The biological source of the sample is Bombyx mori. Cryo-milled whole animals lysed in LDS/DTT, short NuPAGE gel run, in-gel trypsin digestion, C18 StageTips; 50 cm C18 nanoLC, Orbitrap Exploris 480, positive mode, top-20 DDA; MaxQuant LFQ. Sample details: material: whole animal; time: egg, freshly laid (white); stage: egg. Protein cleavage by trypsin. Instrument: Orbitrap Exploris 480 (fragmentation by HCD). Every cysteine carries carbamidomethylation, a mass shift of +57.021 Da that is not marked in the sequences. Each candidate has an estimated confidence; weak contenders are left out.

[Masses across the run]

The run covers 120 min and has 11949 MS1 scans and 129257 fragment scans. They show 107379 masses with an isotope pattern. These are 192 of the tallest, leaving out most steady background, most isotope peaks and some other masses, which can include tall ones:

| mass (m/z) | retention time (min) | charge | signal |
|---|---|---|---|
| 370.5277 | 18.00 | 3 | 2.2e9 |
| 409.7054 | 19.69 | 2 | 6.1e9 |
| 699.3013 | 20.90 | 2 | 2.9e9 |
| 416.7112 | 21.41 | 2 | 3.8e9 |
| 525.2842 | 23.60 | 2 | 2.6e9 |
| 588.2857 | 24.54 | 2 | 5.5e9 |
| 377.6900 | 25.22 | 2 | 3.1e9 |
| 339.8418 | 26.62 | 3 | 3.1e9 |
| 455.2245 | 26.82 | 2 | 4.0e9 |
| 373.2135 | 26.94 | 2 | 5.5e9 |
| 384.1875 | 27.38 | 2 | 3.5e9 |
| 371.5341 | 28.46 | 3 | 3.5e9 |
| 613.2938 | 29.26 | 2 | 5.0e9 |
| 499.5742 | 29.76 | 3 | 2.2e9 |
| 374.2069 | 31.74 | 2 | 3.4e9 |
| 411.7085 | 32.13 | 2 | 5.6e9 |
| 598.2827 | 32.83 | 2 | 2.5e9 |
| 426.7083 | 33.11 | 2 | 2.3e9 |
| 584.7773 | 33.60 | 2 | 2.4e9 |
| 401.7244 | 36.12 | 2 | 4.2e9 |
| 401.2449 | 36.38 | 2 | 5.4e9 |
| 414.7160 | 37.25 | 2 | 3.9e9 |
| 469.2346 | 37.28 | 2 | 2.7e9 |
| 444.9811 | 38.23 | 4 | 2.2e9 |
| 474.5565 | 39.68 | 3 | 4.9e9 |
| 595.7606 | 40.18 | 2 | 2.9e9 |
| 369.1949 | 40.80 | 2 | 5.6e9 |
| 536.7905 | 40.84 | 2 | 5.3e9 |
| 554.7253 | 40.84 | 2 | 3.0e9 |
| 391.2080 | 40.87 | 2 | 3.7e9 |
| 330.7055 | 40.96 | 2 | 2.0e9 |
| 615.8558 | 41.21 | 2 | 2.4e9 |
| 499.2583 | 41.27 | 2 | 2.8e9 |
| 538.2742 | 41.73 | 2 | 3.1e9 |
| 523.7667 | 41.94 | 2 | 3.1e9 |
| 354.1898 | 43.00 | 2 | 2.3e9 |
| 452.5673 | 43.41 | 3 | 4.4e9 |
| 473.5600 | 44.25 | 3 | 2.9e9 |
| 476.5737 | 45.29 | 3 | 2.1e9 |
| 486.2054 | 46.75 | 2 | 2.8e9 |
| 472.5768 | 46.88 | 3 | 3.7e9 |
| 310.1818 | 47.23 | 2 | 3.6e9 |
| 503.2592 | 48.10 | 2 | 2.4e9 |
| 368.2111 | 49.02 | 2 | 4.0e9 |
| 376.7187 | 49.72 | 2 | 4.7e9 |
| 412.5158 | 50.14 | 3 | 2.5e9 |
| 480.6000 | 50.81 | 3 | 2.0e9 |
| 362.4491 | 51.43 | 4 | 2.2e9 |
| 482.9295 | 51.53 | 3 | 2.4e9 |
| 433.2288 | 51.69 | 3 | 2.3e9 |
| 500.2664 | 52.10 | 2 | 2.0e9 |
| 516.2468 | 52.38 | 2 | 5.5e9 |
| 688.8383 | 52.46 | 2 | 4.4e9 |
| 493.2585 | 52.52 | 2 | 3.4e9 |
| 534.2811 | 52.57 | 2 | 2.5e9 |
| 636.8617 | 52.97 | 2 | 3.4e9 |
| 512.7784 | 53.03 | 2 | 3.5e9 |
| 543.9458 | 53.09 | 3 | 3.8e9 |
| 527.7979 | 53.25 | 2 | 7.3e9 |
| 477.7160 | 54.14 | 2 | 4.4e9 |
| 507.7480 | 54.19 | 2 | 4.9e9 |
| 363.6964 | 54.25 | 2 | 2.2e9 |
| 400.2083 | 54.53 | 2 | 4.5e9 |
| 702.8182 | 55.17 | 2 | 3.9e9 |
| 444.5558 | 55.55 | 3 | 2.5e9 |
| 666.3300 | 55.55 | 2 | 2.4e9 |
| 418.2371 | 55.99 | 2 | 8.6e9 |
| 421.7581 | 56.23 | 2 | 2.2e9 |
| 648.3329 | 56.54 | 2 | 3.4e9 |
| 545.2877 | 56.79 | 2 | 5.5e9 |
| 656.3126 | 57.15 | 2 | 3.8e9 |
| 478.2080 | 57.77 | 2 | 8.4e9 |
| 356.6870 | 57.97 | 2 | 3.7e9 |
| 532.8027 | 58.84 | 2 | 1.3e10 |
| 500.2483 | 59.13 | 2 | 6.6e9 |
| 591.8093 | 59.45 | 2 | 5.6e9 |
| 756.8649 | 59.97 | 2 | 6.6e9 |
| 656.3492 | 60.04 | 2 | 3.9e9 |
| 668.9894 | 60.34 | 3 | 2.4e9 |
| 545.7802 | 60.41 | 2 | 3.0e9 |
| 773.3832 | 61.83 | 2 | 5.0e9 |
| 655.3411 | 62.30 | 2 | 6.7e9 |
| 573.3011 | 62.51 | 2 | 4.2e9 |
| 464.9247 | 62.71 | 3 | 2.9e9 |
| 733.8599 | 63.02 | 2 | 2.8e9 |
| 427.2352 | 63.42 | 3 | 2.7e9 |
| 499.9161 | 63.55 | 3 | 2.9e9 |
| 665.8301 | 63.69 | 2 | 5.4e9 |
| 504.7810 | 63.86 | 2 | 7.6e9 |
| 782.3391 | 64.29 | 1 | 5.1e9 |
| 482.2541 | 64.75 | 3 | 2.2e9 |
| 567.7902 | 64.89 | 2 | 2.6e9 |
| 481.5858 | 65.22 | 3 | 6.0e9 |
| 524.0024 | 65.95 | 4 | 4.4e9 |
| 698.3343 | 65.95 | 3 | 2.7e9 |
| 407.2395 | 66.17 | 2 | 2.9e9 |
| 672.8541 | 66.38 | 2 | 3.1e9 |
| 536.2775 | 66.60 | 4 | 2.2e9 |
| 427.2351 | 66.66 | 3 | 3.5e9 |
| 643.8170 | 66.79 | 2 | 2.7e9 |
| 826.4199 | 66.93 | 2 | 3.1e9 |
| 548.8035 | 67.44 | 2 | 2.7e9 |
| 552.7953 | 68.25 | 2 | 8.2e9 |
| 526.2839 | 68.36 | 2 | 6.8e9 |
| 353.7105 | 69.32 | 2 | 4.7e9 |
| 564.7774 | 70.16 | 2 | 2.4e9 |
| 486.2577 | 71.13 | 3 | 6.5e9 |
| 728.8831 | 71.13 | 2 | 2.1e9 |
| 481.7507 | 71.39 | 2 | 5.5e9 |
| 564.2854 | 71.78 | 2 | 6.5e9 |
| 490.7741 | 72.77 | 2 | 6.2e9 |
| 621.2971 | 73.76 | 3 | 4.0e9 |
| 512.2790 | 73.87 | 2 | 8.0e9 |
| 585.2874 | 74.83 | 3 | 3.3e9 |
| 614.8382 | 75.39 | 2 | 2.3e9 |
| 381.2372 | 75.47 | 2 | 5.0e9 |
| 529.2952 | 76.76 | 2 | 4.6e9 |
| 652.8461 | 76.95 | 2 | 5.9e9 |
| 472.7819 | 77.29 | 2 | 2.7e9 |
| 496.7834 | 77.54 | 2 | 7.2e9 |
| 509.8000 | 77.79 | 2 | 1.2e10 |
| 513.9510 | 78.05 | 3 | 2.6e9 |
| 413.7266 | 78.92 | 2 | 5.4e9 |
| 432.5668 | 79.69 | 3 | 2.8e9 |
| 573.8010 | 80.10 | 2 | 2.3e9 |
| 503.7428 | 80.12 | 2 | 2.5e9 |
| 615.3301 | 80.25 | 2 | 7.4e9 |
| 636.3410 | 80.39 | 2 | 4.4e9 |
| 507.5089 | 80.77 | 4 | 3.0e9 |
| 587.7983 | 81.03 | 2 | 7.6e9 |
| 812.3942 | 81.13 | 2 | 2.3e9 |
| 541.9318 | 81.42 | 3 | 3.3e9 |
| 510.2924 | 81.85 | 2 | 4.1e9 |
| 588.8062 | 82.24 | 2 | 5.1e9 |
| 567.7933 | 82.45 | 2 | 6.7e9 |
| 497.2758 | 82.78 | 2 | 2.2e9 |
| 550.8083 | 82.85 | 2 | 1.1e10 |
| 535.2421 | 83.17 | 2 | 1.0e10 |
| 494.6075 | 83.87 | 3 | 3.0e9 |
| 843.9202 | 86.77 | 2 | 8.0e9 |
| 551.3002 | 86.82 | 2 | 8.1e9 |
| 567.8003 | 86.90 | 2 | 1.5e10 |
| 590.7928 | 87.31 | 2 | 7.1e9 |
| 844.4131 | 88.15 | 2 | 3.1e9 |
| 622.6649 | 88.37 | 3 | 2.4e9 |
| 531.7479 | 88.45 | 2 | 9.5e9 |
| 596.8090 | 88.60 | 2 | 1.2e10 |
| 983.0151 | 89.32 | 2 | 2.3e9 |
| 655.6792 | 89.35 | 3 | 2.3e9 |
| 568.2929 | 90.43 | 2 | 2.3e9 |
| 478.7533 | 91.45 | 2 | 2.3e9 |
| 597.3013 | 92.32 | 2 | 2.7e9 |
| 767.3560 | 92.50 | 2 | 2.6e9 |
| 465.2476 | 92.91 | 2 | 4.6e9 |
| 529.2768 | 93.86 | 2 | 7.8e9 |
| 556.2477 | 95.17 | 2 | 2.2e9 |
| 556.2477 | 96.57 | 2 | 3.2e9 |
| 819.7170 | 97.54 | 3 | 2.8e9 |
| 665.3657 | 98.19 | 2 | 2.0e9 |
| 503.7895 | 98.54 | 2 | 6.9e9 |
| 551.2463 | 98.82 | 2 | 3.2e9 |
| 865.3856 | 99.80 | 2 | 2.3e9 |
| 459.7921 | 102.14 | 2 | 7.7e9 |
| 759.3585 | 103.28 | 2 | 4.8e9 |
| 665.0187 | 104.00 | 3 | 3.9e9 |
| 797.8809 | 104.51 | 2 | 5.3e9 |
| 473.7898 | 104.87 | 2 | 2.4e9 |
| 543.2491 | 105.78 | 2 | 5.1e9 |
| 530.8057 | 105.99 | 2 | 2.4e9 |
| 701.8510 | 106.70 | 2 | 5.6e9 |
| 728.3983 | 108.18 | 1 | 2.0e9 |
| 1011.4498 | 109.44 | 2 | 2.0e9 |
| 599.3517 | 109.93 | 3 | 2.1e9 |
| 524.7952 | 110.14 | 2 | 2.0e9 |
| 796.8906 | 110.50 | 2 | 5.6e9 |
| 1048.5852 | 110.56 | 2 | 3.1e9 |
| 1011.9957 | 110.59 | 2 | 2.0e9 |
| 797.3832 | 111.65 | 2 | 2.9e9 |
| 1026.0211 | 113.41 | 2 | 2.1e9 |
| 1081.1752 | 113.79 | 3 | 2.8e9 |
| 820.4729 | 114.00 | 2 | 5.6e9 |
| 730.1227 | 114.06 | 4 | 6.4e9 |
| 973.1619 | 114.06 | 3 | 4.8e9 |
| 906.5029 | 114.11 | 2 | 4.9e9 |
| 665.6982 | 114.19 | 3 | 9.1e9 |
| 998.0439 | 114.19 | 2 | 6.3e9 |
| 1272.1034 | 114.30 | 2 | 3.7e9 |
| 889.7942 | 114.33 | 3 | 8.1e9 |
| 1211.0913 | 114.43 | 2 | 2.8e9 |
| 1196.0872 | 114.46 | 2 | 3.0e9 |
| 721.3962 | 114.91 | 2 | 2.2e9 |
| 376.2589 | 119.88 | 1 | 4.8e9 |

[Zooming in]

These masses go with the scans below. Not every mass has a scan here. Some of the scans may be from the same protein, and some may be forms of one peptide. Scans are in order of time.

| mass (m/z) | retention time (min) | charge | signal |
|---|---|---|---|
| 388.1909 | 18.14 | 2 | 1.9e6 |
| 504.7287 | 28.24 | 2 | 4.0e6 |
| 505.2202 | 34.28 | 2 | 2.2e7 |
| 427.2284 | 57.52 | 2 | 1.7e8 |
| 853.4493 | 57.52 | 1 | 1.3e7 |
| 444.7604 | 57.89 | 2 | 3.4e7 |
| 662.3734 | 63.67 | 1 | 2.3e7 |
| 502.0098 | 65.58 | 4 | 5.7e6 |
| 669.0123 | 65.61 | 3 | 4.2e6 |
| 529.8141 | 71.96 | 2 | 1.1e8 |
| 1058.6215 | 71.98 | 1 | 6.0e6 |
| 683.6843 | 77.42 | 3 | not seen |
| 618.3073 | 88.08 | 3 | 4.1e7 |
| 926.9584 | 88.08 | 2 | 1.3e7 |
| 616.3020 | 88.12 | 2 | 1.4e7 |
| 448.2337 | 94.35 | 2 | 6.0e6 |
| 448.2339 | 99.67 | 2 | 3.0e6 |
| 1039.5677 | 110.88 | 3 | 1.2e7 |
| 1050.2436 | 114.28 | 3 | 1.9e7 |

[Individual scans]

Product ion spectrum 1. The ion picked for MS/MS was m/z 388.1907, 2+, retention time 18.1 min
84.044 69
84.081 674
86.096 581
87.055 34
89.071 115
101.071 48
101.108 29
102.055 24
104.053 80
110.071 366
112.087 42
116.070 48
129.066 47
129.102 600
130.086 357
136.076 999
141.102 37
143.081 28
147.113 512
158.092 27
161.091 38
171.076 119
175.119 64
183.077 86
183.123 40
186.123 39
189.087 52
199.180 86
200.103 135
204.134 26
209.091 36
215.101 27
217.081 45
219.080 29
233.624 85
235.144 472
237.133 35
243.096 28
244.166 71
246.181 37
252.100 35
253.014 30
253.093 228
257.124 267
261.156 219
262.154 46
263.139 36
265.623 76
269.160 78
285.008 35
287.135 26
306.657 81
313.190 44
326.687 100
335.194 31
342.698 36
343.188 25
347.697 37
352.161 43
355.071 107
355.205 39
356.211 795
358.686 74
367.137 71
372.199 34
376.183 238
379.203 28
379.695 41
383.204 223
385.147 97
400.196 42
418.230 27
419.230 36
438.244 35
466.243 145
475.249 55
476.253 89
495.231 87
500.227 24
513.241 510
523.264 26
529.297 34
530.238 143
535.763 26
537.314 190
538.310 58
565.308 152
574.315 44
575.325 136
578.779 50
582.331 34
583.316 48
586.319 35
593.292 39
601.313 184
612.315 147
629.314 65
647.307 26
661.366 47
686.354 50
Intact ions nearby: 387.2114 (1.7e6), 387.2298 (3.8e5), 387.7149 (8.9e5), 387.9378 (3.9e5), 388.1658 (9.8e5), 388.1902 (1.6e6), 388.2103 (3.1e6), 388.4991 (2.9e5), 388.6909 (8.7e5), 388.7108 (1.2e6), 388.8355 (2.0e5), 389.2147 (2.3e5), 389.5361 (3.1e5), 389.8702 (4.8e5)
Peptide matches:
- YVHDGGK | 99%
From: Antichymotrypsin-2 (P80034)
Fragment annotation:
imm. Y: 136.08
imm. K-NH3: 84.08
y1-H2O: 129.10
y1: 147.11
y5: 513.24
a2: 235.14
imm. H: 110.07
y1-NH3: 130.09
y5++: 257.12
y4: 376.18
y3: 261.16
y6: 612.32
y5-H2O: 495.23
y6++: 306.66
internal-HDGG: 367.14
internal-VHD: 352.16
b3: 400.20
y2-H2O: 186.12
b2: 263.14
a3: 372.20
imm. K: 101.11
y2: 204.13

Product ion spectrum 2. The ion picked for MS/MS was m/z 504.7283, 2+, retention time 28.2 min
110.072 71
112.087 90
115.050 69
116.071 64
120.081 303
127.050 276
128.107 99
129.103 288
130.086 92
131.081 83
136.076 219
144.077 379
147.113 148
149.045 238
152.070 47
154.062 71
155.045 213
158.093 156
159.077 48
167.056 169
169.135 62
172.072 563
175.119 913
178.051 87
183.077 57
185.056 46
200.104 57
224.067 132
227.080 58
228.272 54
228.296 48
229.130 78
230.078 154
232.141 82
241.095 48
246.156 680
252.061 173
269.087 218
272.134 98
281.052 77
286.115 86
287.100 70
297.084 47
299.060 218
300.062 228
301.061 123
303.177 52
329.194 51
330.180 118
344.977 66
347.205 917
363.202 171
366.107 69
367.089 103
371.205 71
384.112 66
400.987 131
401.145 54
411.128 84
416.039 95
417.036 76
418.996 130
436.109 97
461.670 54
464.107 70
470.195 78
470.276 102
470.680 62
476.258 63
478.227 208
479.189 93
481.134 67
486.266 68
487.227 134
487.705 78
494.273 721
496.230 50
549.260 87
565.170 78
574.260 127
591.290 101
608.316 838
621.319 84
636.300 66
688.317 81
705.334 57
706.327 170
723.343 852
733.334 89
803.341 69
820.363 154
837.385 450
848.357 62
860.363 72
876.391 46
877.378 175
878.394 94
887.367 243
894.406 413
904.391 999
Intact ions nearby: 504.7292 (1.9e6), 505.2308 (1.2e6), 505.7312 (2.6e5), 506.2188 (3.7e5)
Peptide matches:
- NGNDNFTAR | 99%
From: Antichymotrypsin-2 (P80034)
Fragment annotation:
y3: 347.21
y1: 175.12
y6: 723.34
y5: 608.32
y4: 494.27
y2: 246.16
b2: 172.07
y7: 837.39
y8: 894.41
a2: 144.08
imm. F: 120.08
b3-NH3: 269.09
b2-NH3: 155.05
y8-NH3: 877.38
y1-NH3: 158.09
y7-NH3: 820.36
internal-ND: 230.08
y3-NH3: 330.18
y5-NH3: 591.29
imm. R-NH3: 112.09
b3: 286.12
y2-NH3: 229.13
b2-H2O: 154.06
internal-GND: 287.10
b4-NH3: 384.11
y4-H2O: 476.26
y6-H2O: 705.33
b4: 401.15
y3-H2O: 329.19
y8-H2O: 876.39

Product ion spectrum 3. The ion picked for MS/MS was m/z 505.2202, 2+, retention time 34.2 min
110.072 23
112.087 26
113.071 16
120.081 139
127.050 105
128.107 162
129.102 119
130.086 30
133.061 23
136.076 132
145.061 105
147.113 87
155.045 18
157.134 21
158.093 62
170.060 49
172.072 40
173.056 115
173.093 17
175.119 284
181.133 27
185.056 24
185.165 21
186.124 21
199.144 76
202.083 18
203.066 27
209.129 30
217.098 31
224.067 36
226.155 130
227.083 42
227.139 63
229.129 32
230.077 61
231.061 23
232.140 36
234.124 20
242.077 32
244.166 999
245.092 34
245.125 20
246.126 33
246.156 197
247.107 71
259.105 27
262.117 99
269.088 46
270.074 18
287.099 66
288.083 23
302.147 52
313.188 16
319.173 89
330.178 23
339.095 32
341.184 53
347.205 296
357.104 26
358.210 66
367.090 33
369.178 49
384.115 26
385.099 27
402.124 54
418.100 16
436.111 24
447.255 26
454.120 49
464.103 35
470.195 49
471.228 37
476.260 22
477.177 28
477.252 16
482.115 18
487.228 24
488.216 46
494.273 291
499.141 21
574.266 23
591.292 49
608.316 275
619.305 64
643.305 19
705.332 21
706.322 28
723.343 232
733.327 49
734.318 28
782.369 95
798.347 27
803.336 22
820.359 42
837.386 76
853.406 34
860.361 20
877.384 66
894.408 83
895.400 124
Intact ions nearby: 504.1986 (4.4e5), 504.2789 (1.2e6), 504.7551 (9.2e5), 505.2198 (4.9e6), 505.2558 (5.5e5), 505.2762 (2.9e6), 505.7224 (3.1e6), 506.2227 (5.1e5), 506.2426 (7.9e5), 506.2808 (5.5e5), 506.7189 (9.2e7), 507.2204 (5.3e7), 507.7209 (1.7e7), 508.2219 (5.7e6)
Against scan 2, the neutral mass is about 0.98 Da heavier. Recurring here: scan 2's y1, y2, y3, y4, y5, y6, y7 and y8. Shifted by that mass: that scan's b2 to 173.06, b3 to 287.10, b4 to 402.12.
Peptide matches:
- N[Deamidated]GNDNFTAR | 99%
From: Antichymotrypsin-2 (P80034)
Fragment annotation:
y3: 347.21
y4: 494.27
y1: 175.12
y5: 608.32
y6: 723.34
y2: 246.16
imm. F: 120.08
b2: 173.06
a2: 145.06
internal-NF: 262.12
y8: 894.41
y7: 837.39
y8-NH3: 877.38
b3: 287.10
y1-NH3: 158.09
internal-ND: 230.08
b4: 402.12
y5-NH3: 591.29
b3-H2O: 269.09
y7-NH3: 820.36
internal-GN: 172.07
y2-NH3: 229.13
y6-NH3: 706.32
a3: 259.11
b4-NH3: 385.10
b4-H2O: 384.12
imm. R-NH3: 112.09
y3-NH3: 330.18
y4-H2O: 476.26
b5-NH3: 499.14
y6-H2O: 705.33
internal-NF-CO: 234.12
b3-NH3: 270.07
b2-H2O: 155.05
internal-ND-CO: 202.08
internal-TA: 173.09

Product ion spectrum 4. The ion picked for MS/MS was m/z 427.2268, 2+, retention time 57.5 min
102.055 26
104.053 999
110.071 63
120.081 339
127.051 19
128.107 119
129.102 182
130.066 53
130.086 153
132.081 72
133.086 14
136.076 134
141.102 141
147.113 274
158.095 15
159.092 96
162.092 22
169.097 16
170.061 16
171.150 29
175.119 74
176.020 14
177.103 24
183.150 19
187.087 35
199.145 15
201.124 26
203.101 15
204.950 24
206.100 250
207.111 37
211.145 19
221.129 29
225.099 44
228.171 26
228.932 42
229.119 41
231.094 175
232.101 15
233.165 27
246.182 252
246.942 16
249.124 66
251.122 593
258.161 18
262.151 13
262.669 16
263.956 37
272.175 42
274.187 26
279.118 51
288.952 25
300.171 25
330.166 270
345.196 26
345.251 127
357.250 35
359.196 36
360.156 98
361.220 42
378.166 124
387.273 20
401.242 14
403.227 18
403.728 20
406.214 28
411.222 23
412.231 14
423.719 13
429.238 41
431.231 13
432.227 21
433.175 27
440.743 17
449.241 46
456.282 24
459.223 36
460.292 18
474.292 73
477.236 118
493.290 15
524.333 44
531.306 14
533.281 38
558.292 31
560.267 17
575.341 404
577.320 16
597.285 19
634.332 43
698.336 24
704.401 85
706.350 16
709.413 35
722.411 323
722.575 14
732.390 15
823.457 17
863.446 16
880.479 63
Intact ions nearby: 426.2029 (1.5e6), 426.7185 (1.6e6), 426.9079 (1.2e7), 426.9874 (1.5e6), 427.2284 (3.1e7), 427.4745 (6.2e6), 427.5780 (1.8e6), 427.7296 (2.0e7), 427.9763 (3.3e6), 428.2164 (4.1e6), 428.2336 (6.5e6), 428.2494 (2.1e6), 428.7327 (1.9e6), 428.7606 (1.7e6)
Peptide matches:
- MFTEVVK | 99%
From: Antichymotrypsin-2 (P80034)
Fragment annotation:
imm. M: 104.05
a2: 251.12
y5: 575.34
imm. F: 120.08
y6: 722.41
y1: 147.11
internal-TEV: 330.17
y2: 246.18
y1-H2O: 129.10
y1-NH3: 130.09
y3: 345.25
internal-FTE: 378.17
internal-FTEV: 477.24
internal-FTE-H2O: 360.16
y6-H2O: 704.40
y4: 474.29
internal-FT: 249.12
b2: 279.12
internal-TEVV: 429.24
internal-EV: 229.12
internal-VV-CO: 171.15
internal-FT-CO: 221.13
imm. E: 102.06
y2-H2O: 228.17
internal-EV-CO: 201.12
y4-H2O: 456.28
internal-VV: 199.15
Likely interfering peptide: LWVGNGQHIVR, 3+, precursor 426.91. Ions: y1 175.12, y2 274.19, b2 300.17, y3 387.27, y4 524.33, y6 709.41, y7 823.46, y8 880.48

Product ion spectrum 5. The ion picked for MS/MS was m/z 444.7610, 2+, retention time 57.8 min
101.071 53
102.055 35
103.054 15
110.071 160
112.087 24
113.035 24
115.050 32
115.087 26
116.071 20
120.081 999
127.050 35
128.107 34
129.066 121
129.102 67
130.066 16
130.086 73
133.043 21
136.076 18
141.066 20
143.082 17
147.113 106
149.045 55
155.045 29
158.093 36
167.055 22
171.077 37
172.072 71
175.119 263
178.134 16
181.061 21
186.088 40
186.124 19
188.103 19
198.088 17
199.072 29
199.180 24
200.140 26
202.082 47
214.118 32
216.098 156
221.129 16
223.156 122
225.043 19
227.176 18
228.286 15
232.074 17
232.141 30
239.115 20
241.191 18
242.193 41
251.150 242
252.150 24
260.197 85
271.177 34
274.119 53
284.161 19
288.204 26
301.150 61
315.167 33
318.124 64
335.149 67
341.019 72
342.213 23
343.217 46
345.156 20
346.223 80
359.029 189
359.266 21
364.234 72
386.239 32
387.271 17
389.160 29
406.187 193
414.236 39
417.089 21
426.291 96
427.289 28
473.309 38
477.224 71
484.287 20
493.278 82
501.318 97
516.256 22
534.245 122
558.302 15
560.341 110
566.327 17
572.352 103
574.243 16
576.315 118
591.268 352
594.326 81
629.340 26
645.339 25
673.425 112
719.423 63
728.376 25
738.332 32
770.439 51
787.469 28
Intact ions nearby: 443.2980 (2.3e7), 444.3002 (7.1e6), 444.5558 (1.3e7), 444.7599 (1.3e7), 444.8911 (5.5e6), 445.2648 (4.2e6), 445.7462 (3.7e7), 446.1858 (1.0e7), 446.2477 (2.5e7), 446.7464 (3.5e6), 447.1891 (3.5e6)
Peptide matches:
- TNLSNVLK | 90%
From: Antichymotrypsin-2 (P80034)
Fragment annotation:
b2: 216.10
y6: 673.43
y5: 560.34
y1: 147.11
y2: 260.20
y1-NH3: 130.09
y1-H2O: 129.10
y7-NH3: 770.44
y4: 473.31
b2-NH3: 199.07
y7: 787.47
y3: 359.27
a2: 188.10
b2-H2O: 198.09

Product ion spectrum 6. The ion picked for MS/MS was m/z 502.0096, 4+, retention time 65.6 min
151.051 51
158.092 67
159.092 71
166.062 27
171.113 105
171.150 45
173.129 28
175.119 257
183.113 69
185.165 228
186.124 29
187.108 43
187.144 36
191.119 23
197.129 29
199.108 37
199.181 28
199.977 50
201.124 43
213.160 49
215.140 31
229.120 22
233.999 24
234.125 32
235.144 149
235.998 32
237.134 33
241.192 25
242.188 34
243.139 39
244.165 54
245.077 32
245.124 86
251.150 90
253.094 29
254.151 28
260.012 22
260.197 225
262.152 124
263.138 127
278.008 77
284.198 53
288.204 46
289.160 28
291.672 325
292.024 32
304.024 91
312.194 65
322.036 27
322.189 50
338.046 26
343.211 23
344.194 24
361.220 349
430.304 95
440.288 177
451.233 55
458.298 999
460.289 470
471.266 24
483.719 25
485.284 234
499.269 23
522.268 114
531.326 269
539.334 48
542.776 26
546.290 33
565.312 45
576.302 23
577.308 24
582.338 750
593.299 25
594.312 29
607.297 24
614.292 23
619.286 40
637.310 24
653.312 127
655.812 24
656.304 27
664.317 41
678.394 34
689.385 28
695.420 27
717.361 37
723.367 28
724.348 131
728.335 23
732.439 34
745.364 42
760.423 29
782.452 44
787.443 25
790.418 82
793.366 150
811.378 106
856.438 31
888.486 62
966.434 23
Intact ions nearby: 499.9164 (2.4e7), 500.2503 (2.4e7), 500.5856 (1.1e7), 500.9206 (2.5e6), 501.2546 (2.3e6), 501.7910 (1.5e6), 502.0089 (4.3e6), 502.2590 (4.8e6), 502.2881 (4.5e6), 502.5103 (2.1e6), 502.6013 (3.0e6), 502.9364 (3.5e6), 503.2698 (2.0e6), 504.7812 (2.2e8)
Peptide matches:
- VYVHDGGKLDENFAVVSR | 99%
From: Antichymotrypsin-2 (P80034)
Fragment annotation:
y4: 460.29
y3: 361.22
y5: 531.33
y1: 175.12
a2: 235.14
b2: 263.14
b6-H2O: 653.31
y2: 262.15
y1-NH3: 158.09
y14-NH3++: 745.36
b12++: 664.32
y6: 678.39
b8: 856.44
b10++: 542.78
b11++: 607.30
b3-H2O: 344.19
b7: 728.34
b4: 499.27
b5: 614.29
y3-H2O: 343.21
Likely interfering peptide: LHAEAMASLPPNVR, 3+, precursor 502.60. Ions: b2 251.15, b3 322.19, b4 451.23, y4 485.28, b5 522.27, y5 582.34, y6 695.42, b7 724.35, y7 782.45, b8 811.38

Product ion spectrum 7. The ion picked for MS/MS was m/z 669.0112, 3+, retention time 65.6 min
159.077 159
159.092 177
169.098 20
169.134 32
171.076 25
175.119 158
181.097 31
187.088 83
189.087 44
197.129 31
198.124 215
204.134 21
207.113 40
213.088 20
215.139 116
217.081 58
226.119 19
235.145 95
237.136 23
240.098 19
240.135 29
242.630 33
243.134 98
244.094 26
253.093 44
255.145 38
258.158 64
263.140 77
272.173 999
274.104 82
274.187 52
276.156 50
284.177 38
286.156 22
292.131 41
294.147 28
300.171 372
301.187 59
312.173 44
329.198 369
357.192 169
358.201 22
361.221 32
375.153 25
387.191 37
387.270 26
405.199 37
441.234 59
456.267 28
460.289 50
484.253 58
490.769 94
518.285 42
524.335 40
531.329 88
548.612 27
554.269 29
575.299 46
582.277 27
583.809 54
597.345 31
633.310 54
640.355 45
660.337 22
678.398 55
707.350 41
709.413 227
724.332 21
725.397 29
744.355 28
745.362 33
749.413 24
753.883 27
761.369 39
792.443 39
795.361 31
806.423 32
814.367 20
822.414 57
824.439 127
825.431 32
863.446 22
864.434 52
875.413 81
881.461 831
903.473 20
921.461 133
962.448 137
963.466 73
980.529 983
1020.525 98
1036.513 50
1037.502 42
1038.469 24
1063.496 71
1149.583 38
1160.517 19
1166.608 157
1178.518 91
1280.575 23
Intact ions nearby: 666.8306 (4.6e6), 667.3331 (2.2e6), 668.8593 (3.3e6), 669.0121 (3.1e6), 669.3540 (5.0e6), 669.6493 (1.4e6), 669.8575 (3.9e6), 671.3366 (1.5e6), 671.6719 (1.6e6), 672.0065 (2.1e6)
Same neutral mass as scan 6, at another charge and at about the same time. Shared peaks include scan 6's b2, y1, y3, y4, y5 and y6.
Peptide matches:
- VYVHDGGKLDENFAVVSR | 90%
From: Antichymotrypsin-2 (P80034)
Fragment annotation:
y1: 175.12
a2: 235.15
y5: 531.33
b2: 263.14
y15++: 822.41
y6: 678.40
y9: 1036.51
y4: 460.29
y10++: 575.30
y7: 792.44
y10: 1149.58
y14-NH3++: 745.36
y3: 361.22
y14++: 753.88
y15+++: 548.61
b16-H2O++: 863.45
y8-H2O: 903.47

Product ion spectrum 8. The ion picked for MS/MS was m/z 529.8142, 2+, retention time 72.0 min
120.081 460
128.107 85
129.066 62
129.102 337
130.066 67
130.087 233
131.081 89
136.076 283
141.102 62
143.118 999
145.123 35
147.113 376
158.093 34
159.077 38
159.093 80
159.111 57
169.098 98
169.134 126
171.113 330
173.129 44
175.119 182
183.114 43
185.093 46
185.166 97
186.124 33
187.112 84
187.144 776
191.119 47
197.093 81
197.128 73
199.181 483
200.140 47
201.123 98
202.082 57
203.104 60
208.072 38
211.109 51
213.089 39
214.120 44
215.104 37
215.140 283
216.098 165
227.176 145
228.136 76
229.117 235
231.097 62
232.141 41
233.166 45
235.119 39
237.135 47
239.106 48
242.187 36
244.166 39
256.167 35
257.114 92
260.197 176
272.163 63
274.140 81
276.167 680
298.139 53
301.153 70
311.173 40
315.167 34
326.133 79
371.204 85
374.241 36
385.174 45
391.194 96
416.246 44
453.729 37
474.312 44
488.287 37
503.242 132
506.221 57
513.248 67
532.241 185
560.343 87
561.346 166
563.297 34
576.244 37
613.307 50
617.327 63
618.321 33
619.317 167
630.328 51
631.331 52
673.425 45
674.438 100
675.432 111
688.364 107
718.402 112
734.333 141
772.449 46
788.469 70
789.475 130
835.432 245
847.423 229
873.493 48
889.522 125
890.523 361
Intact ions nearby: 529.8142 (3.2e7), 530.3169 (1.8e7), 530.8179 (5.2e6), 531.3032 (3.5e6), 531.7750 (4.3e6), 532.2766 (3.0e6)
Relative to scan 5, this peptide measures about 170.11 Da heavier. Shared peaks include that scan's y1, y2, y5 and y6.
Peptide matches:
- AVTNLSNVLK | 99%
From: Antichymotrypsin-2 (P80034)
Fragment annotation:
a2: 143.12
y1: 147.11
y1-H2O: 129.10
b2: 171.11
y1-NH3: 130.09
y2: 260.20
y5: 560.34
b3: 272.16
y6: 673.43
a3: 244.17
y2-H2O: 242.19

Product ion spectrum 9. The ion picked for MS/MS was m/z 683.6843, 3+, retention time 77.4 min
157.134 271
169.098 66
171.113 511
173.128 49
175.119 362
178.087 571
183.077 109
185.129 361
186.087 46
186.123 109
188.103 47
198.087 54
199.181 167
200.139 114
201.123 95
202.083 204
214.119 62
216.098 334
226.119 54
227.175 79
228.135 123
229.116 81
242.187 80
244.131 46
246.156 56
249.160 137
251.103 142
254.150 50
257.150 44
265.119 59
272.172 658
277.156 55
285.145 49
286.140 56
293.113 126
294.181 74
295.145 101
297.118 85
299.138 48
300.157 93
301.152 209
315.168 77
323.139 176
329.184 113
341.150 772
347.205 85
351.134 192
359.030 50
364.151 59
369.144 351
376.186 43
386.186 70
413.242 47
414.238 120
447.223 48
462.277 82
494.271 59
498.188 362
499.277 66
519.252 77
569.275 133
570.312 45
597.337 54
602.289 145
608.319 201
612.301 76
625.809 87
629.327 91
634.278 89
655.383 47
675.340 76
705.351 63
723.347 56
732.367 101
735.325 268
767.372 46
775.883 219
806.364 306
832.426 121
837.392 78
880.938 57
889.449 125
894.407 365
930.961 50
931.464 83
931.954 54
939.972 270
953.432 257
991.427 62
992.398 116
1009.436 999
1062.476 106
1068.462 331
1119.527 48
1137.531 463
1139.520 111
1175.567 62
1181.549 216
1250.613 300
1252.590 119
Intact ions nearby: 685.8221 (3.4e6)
Against scan 3, this peptide measures about 1039.61 Da heavier. Shared peaks include that scan's y1, y2, y3, y4, y5, y6, y7 and y8.
Peptide matches:
- AVTNLSNVLKN[Deamidated]GNDNFTAR | 99%
From: Antichymotrypsin-2 (P80034)
Fragment annotation:
y9: 1009.44
b2: 171.11
y10: 1137.53
y8: 894.41
y1: 175.12
y11: 1250.61
y17++: 939.97
y14++: 775.88
internal-SNV: 301.15
y5: 608.32
y10++: 569.28
y16++: 889.45
y15++: 832.43
internal-LSNV: 414.24
internal-TNL: 329.18
y13++: 732.37
y11++: 625.81
y3: 347.21
y17-NH3++: 931.46
y7: 837.39
internal-VTN: 315.17
y12++: 675.34
y9-H2O: 991.43
y4: 494.27
y16-NH3++: 880.94
y2: 246.16
y6: 723.35
b3-H2O: 254.15
y17-H2O++: 930.96
y10-H2O: 1119.53
y14-NH3++: 767.37

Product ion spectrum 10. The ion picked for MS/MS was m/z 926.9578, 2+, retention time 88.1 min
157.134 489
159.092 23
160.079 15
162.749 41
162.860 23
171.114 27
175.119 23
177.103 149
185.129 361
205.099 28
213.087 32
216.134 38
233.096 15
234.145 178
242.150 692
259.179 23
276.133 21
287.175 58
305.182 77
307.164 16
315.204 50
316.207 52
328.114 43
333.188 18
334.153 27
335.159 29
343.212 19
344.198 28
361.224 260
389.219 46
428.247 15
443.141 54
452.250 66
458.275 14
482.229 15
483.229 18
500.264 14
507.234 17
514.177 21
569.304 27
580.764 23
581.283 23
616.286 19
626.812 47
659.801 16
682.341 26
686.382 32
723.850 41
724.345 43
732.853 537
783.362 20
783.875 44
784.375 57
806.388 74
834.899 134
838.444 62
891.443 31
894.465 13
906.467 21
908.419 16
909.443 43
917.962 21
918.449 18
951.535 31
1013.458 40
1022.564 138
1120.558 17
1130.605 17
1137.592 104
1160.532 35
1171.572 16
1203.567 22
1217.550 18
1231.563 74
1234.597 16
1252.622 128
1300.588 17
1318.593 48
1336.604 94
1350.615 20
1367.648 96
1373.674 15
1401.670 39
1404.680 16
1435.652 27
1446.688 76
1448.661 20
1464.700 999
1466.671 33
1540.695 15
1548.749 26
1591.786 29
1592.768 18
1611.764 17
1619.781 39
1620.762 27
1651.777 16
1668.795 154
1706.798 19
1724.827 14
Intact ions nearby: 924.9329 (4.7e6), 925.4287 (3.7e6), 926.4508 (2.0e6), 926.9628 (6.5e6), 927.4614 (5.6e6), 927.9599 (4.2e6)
Peptide matches:
- AIGFPDDDAIRTEFASK | 99%
From: Antichymotrypsin-2 (P80034)
Fragment annotation:
y13: 1464.70
b3: 242.15
y13++: 732.85
a2: 157.13
b2: 185.13
a4: 361.22
y2: 234.15
y15: 1668.80
internal-GF-CO: 177.10
y9: 1022.56
y15++: 834.90
y11: 1252.62
y10: 1137.59
y12: 1367.65
y3: 305.18
y13-H2O: 1446.69
y14++: 806.39
y4: 452.25
y7: 838.44
y3-H2O: 287.18
internal-PDDD: 443.14
y11++: 626.81
b4: 389.22
y13-NH3++: 724.35
internal-PDD: 328.11
y13-H2O++: 723.85
b13: 1401.67
b15: 1619.78
y2-H2O: 216.13
internal-PD: 213.09
y8: 951.54
y16++: 891.44
a15: 1591.79
internal-GF: 205.10
y10++: 569.30
internal-IG: 171.11
y6: 682.34
b14: 1548.75
internal-PDDDA: 514.18
parent-H2O++: 917.96
y12-NH3: 1350.62
b16: 1706.80
parent-NH3++: 918.45
y14: 1611.76
y10-NH3: 1120.56
b11: 1171.57
y15-NH3: 1651.78
y11-H2O: 1234.60
a13: 1373.67

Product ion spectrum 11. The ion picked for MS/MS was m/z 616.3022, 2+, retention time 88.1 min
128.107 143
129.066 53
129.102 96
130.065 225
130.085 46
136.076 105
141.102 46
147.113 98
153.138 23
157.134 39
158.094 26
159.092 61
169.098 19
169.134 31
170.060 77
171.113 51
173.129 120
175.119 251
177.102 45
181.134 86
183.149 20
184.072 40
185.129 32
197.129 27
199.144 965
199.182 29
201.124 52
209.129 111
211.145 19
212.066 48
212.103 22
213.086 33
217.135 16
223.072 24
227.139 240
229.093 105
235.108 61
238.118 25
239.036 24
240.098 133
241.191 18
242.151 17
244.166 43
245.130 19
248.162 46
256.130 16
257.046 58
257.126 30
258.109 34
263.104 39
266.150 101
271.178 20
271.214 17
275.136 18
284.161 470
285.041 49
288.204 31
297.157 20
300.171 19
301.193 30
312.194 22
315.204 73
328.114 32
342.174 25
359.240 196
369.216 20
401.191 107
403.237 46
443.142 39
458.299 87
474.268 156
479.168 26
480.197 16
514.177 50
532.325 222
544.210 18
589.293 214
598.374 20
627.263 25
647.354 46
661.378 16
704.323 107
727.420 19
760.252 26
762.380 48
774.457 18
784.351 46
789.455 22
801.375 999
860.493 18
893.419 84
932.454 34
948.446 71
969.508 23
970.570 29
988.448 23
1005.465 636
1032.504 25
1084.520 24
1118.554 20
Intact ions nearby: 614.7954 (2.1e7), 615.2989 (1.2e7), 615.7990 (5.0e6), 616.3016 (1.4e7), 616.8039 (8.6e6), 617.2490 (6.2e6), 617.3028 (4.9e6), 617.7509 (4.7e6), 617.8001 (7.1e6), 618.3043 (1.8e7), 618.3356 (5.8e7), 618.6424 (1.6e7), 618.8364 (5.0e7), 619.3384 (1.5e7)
Peptide matches:
- [Acetyl]-AIGFPDDDAIR | 80%
From: Antichymotrypsin-2 (P80034), if the peptide is right
Fragment annotation:
y7: 801.38
a2: 199.14
y9: 1005.47
b3: 284.16
y1: 175.12
b2: 227.14
y5: 589.29
y3: 359.24
y4: 474.27
b2-H2O: 209.13
y7++: 401.19
y6: 704.32
b3-H2O: 266.15
y8: 948.45
internal-IG: 171.11
internal-PDDDA: 514.18
y7-NH3: 784.35
internal-PDDD: 443.14
internal-AI-CO: 157.13
internal-PD: 213.09
internal-AI: 185.13
internal-PDD: 328.11
y2: 288.20
y1-NH3: 158.09
internal-PDDDAI: 627.26
y10: 1118.55
y2-NH3: 271.18
internal-FP: 245.13
internal-FP-CO: 217.14

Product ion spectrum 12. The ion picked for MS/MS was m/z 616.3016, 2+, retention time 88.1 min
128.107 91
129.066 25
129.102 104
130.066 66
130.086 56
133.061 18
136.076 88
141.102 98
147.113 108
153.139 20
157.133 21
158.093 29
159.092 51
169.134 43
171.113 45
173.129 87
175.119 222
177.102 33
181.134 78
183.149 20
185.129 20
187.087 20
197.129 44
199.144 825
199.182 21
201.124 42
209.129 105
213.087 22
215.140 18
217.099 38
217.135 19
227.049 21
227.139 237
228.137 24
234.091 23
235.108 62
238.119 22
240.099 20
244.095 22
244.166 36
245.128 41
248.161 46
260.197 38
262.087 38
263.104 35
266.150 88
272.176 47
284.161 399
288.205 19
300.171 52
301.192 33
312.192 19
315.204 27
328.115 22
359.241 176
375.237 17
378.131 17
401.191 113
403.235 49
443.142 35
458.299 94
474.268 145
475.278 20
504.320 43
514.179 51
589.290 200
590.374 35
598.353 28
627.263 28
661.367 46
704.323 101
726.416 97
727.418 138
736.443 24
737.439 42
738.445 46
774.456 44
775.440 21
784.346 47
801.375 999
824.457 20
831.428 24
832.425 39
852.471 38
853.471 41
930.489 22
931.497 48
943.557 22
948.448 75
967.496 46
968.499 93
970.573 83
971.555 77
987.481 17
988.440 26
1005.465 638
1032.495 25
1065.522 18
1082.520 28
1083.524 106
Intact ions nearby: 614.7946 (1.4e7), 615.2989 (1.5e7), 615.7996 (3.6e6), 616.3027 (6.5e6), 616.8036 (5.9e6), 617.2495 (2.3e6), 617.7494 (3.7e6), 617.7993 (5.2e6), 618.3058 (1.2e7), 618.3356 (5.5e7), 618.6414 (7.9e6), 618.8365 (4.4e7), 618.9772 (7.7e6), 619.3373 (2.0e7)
Peptide matches:
- [Acetyl]-AIGFPDDDAIR | 75%
From: Antichymotrypsin-2 (P80034), if the peptide is right
Fragment annotation:
y7: 801.38
a2: 199.14
y9: 1005.47
b3: 284.16
b2: 227.14
y1: 175.12
y5: 589.29
y3: 359.24
y4: 474.27
y7++: 401.19
b2-H2O: 209.13
y6: 704.32
b3-H2O: 266.15
y8: 948.45
internal-PDDDA: 514.18
y7-NH3: 784.35
internal-IG: 171.11
internal-FP: 245.13
internal-PDDD: 443.14
y1-NH3: 158.09
internal-PDDDAI: 627.26
y9-NH3: 988.44
internal-PDD: 328.12
internal-PD: 213.09
internal-AI-CO: 157.13
internal-AI: 185.13
internal-FP-CO: 217.14
y2: 288.21

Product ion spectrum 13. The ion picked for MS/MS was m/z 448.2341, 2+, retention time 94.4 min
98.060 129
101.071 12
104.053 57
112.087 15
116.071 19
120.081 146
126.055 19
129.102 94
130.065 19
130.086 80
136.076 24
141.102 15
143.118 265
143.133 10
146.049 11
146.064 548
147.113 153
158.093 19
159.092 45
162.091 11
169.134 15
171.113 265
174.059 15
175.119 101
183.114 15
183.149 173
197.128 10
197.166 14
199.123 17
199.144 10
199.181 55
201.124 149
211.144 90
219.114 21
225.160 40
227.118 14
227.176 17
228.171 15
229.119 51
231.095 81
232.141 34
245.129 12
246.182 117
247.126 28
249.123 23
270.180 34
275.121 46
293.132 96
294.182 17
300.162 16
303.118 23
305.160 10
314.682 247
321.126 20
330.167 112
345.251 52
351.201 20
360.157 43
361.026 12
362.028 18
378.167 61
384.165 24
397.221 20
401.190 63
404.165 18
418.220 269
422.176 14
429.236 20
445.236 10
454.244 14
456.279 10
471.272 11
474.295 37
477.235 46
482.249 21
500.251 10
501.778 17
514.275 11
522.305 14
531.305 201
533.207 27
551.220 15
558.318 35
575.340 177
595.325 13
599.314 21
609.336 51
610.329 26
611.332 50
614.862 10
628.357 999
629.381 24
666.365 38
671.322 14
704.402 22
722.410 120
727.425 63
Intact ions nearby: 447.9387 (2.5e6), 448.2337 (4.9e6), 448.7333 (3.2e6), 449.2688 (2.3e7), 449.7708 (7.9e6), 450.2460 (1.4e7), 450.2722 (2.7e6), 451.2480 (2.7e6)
Relative to scan 4, the neutral mass is about 42.01 Da heavier. The peaks in common include that scan's y1, y2, y3, y4, y5 and y6. Shifted by that mass: scan 4's b2 to 321.13.
Peptide matches:
- [Acetyl]-MFTEVVK | 85%
From: Antichymotrypsin-2 (P80034)
Fragment annotation:
a1: 146.06
y5: 575.34
y1: 147.11
imm. F: 120.08
y6: 722.41
y2: 246.18
internal-TEV: 330.17
a2: 293.13
y1-H2O: 129.10
y1-NH3: 130.09
internal-FTE: 378.17
imm. M: 104.05
y3: 345.25
internal-FTEV: 477.24
internal-FTE-H2O: 360.16
y4: 474.30
y5-NH3: 558.32
b4-H2O: 533.21
b2-H2O: 303.12
y6-H2O: 704.40
b2: 321.13
internal-TEVV: 429.24
b3-H2O: 404.17
y2-H2O: 228.17
b1: 174.06
b4: 551.22
b3: 422.18
y4-H2O: 456.28

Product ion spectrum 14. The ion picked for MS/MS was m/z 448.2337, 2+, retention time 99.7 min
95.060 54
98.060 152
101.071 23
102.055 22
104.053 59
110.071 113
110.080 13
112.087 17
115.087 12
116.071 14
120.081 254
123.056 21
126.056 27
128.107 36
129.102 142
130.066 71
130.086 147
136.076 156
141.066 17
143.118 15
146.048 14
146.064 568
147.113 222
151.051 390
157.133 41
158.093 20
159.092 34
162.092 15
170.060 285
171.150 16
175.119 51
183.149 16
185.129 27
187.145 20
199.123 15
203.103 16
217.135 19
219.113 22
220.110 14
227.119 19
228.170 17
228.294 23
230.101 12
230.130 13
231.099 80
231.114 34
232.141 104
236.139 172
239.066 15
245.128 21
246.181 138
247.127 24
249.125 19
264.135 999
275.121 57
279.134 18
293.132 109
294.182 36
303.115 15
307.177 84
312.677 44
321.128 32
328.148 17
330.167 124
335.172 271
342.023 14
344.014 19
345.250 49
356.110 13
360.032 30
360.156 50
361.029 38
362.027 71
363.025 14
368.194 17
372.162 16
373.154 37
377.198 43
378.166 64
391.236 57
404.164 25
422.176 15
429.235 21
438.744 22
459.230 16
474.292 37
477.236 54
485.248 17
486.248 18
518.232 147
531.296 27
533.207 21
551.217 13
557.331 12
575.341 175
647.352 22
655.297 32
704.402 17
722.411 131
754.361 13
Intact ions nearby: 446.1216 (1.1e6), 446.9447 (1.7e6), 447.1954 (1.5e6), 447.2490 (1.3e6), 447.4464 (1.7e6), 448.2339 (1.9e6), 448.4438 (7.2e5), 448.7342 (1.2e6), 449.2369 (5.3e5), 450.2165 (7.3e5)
The same precursor as scan 13, but 5 min later. Shared peaks include that scan's b3, b4, y1, y2, y3, y4, y5 and y6.
Peptide matches:
- [Acetyl]-MFTEVVK | 85%
From: Antichymotrypsin-2 (P80034)
Fragment annotation:
a1: 146.06
imm. F: 120.08
y1: 147.11
y5: 575.34
y1-NH3: 130.09
y1-H2O: 129.10
y2: 246.18
y6: 722.41
internal-TEV: 330.17
a2: 293.13
internal-FTE: 378.17
imm. M: 104.05
internal-FTEV: 477.24
internal-FTE-H2O: 360.16
y3: 345.25
y4: 474.29
b2: 321.13
b3-H2O: 404.16
imm. E: 102.06
internal-TEVV: 429.24
b4-H2O: 533.21
y6-H2O: 704.40
y2-H2O: 228.17
b3: 422.18
b2-H2O: 303.12
b4: 551.22
y5-H2O: 557.33

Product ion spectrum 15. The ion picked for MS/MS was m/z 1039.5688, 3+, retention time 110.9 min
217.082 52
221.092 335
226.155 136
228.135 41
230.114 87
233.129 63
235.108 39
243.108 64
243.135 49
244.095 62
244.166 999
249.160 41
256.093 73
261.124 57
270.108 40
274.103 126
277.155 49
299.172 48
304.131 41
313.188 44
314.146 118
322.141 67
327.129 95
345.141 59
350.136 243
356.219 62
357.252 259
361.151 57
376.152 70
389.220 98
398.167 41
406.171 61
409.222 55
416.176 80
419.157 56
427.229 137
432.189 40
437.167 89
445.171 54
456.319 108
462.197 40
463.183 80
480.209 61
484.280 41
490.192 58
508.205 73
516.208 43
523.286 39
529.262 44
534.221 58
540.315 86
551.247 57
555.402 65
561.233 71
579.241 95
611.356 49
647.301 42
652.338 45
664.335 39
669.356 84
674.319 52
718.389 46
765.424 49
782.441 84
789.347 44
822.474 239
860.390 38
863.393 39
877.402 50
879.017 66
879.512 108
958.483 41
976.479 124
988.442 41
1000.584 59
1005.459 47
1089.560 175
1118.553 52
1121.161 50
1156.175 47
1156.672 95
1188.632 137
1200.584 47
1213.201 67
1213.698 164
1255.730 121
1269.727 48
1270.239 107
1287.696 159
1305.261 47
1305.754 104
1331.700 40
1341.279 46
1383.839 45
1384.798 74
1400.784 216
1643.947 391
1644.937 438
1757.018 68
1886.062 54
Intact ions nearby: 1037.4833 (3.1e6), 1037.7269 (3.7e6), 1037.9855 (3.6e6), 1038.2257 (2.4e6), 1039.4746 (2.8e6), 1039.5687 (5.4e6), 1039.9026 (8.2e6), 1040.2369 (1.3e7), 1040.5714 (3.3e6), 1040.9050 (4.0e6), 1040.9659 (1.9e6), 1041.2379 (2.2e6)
Peptide matches:
- YGESAALNAQLIEIPYKGDQSSLIVVLPK | 99%
From: a variant or close relative of Antichymotrypsin-2 (P80034)
Fragment annotation:
y2: 244.17
y15 M+1: 1644.94
y15: 1643.95
b2: 221.09
y3: 357.25
b3: 350.14
y15++: 822.47
y22++ M+1: 1213.70
internal-LNAQ: 427.23
y2-H2O: 226.16
internal-GES: 274.10
y12: 1255.73
internal-NAQ: 314.15
y16++ M+1: 879.51
y4: 456.32
y23++ M+1: 1270.24
y24++ M+1: 1305.75
internal-PYK: 389.22
y21++ M+1: 1156.67
b6: 579.24
b4: 437.17
internal-SAA: 230.11
b5: 508.21
internal-GES-H2O: 256.09
b6-H2O: 561.23
y16: 1757.02
a3: 322.14
y22++: 1213.20
y16++: 879.02
internal-PY-CO: 233.13
internal-LIE: 356.22
internal-DQ: 244.10
a5: 480.21
internal-GESA: 345.14
b5-H2O: 490.19
a6: 551.25
internal-PY: 261.12
b4-H2O: 419.16
y17: 1886.06
internal-ES: 217.08
b11: 1118.55
b7-H2O: 674.32
b9: 877.40
internal-IE: 243.14
y14-NH3++: 765.42
y23++: 1269.73
internal-ALN: 299.17
y21++: 1156.18
y24++: 1305.26
b10: 1005.46
y13: 1383.84
internal-AQL: 313.19
b8-NH3: 789.35
b10-NH3: 988.44
internal-QLIE: 484.28
internal-LN: 228.14
b9-NH3: 860.39

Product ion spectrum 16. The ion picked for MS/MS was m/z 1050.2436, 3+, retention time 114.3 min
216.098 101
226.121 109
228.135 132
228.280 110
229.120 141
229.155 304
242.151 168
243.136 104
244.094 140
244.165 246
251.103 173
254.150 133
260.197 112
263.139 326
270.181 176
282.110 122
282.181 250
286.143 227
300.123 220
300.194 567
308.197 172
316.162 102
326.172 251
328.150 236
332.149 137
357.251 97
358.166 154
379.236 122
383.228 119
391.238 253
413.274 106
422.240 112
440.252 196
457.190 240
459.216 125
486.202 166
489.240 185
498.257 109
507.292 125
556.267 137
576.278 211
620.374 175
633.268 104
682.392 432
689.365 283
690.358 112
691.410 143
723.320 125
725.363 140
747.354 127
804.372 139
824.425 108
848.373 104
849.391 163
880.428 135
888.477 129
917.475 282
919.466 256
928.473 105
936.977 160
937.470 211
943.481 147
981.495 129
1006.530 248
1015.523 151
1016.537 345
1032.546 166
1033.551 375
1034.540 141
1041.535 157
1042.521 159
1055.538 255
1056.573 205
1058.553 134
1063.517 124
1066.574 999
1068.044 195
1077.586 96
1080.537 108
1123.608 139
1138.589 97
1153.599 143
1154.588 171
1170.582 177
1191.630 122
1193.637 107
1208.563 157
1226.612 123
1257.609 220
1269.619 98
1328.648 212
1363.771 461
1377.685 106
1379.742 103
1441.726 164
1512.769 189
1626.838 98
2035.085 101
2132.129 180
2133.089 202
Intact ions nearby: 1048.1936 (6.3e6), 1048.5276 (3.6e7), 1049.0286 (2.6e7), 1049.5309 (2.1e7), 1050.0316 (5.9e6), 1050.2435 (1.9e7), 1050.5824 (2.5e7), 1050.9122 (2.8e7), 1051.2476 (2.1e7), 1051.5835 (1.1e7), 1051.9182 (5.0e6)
Peptide matches:
- SIVLSAFSVLPPLAQLALASDGETHEELLK | 90%
From: Antichymotrypsin-2 (P80034)
Fragment annotation:
y20++: 1066.57
b3: 300.19
y9: 1055.54
b3-H2O: 282.18
y11: 1257.61
y12: 1328.65
y14: 1512.77
y20: 2132.13
y10: 1170.58
internal-LPP: 308.20
y13: 1441.73
y8-NH3: 981.50
internal-PPLAQ: 507.29
internal-PPLA: 379.24
y2: 260.20
b4: 413.27
b27-H2O++: 1379.74
y19: 2035.09

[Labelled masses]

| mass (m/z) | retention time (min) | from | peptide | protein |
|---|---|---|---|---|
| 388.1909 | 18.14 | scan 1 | YVHDGGK | Antichymotrypsin-2 (P80034) |
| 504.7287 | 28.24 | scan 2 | NGNDNFTAR | Antichymotrypsin-2 (P80034) |
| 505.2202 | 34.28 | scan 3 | N[Deamidated]GNDNFTAR | Antichymotrypsin-2 (P80034) |
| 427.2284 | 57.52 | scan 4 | MFTEVVK | Antichymotrypsin-2 (P80034) |
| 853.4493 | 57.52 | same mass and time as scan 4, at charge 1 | MFTEVVK | Antichymotrypsin-2 (P80034) |
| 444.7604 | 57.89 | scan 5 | TNLSNVLK | Antichymotrypsin-2 (P80034) |
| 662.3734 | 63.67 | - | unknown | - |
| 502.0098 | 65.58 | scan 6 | VYVHDGGKLDENFAVVSR | Antichymotrypsin-2 (P80034) |
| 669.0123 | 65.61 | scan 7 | VYVHDGGKLDENFAVVSR | Antichymotrypsin-2 (P80034) |
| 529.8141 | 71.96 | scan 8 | AVTNLSNVLK | Antichymotrypsin-2 (P80034) |
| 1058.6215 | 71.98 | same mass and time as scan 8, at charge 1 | AVTNLSNVLK | Antichymotrypsin-2 (P80034) |
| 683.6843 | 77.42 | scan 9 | AVTNLSNVLKN[Deamidated]GNDNFTAR | Antichymotrypsin-2 (P80034) |
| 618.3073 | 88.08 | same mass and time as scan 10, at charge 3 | AIGFPDDDAIRTEFASK | Antichymotrypsin-2 (P80034) |
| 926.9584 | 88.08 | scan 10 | AIGFPDDDAIRTEFASK | Antichymotrypsin-2 (P80034) |
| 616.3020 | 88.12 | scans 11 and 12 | [Acetyl]-AIGFPDDDAIR (uncertain) | Antichymotrypsin-2 (P80034), if the peptide is right |
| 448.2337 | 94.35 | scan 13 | [Acetyl]-MFTEVVK | Antichymotrypsin-2 (P80034) |
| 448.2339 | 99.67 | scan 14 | [Acetyl]-MFTEVVK | Antichymotrypsin-2 (P80034) |
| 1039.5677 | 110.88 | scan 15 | YGESAALNAQLIEIPYKGDQSSLIVVLPK | a variant or close relative of Antichymotrypsin-2 (P80034) |
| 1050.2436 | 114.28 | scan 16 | SIVLSAFSVLPPLAQLALASDGETHEELLK | Antichymotrypsin-2 (P80034) |

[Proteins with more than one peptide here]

- Scans 1, 2, 3, 4, 5, 6, 7, 8, 9, 10, 13, 14, 15 and 16: 10 peptides of Antichymotrypsin-2 (P80034) or of its close relatives. Scans 11 and 12 may belong here too.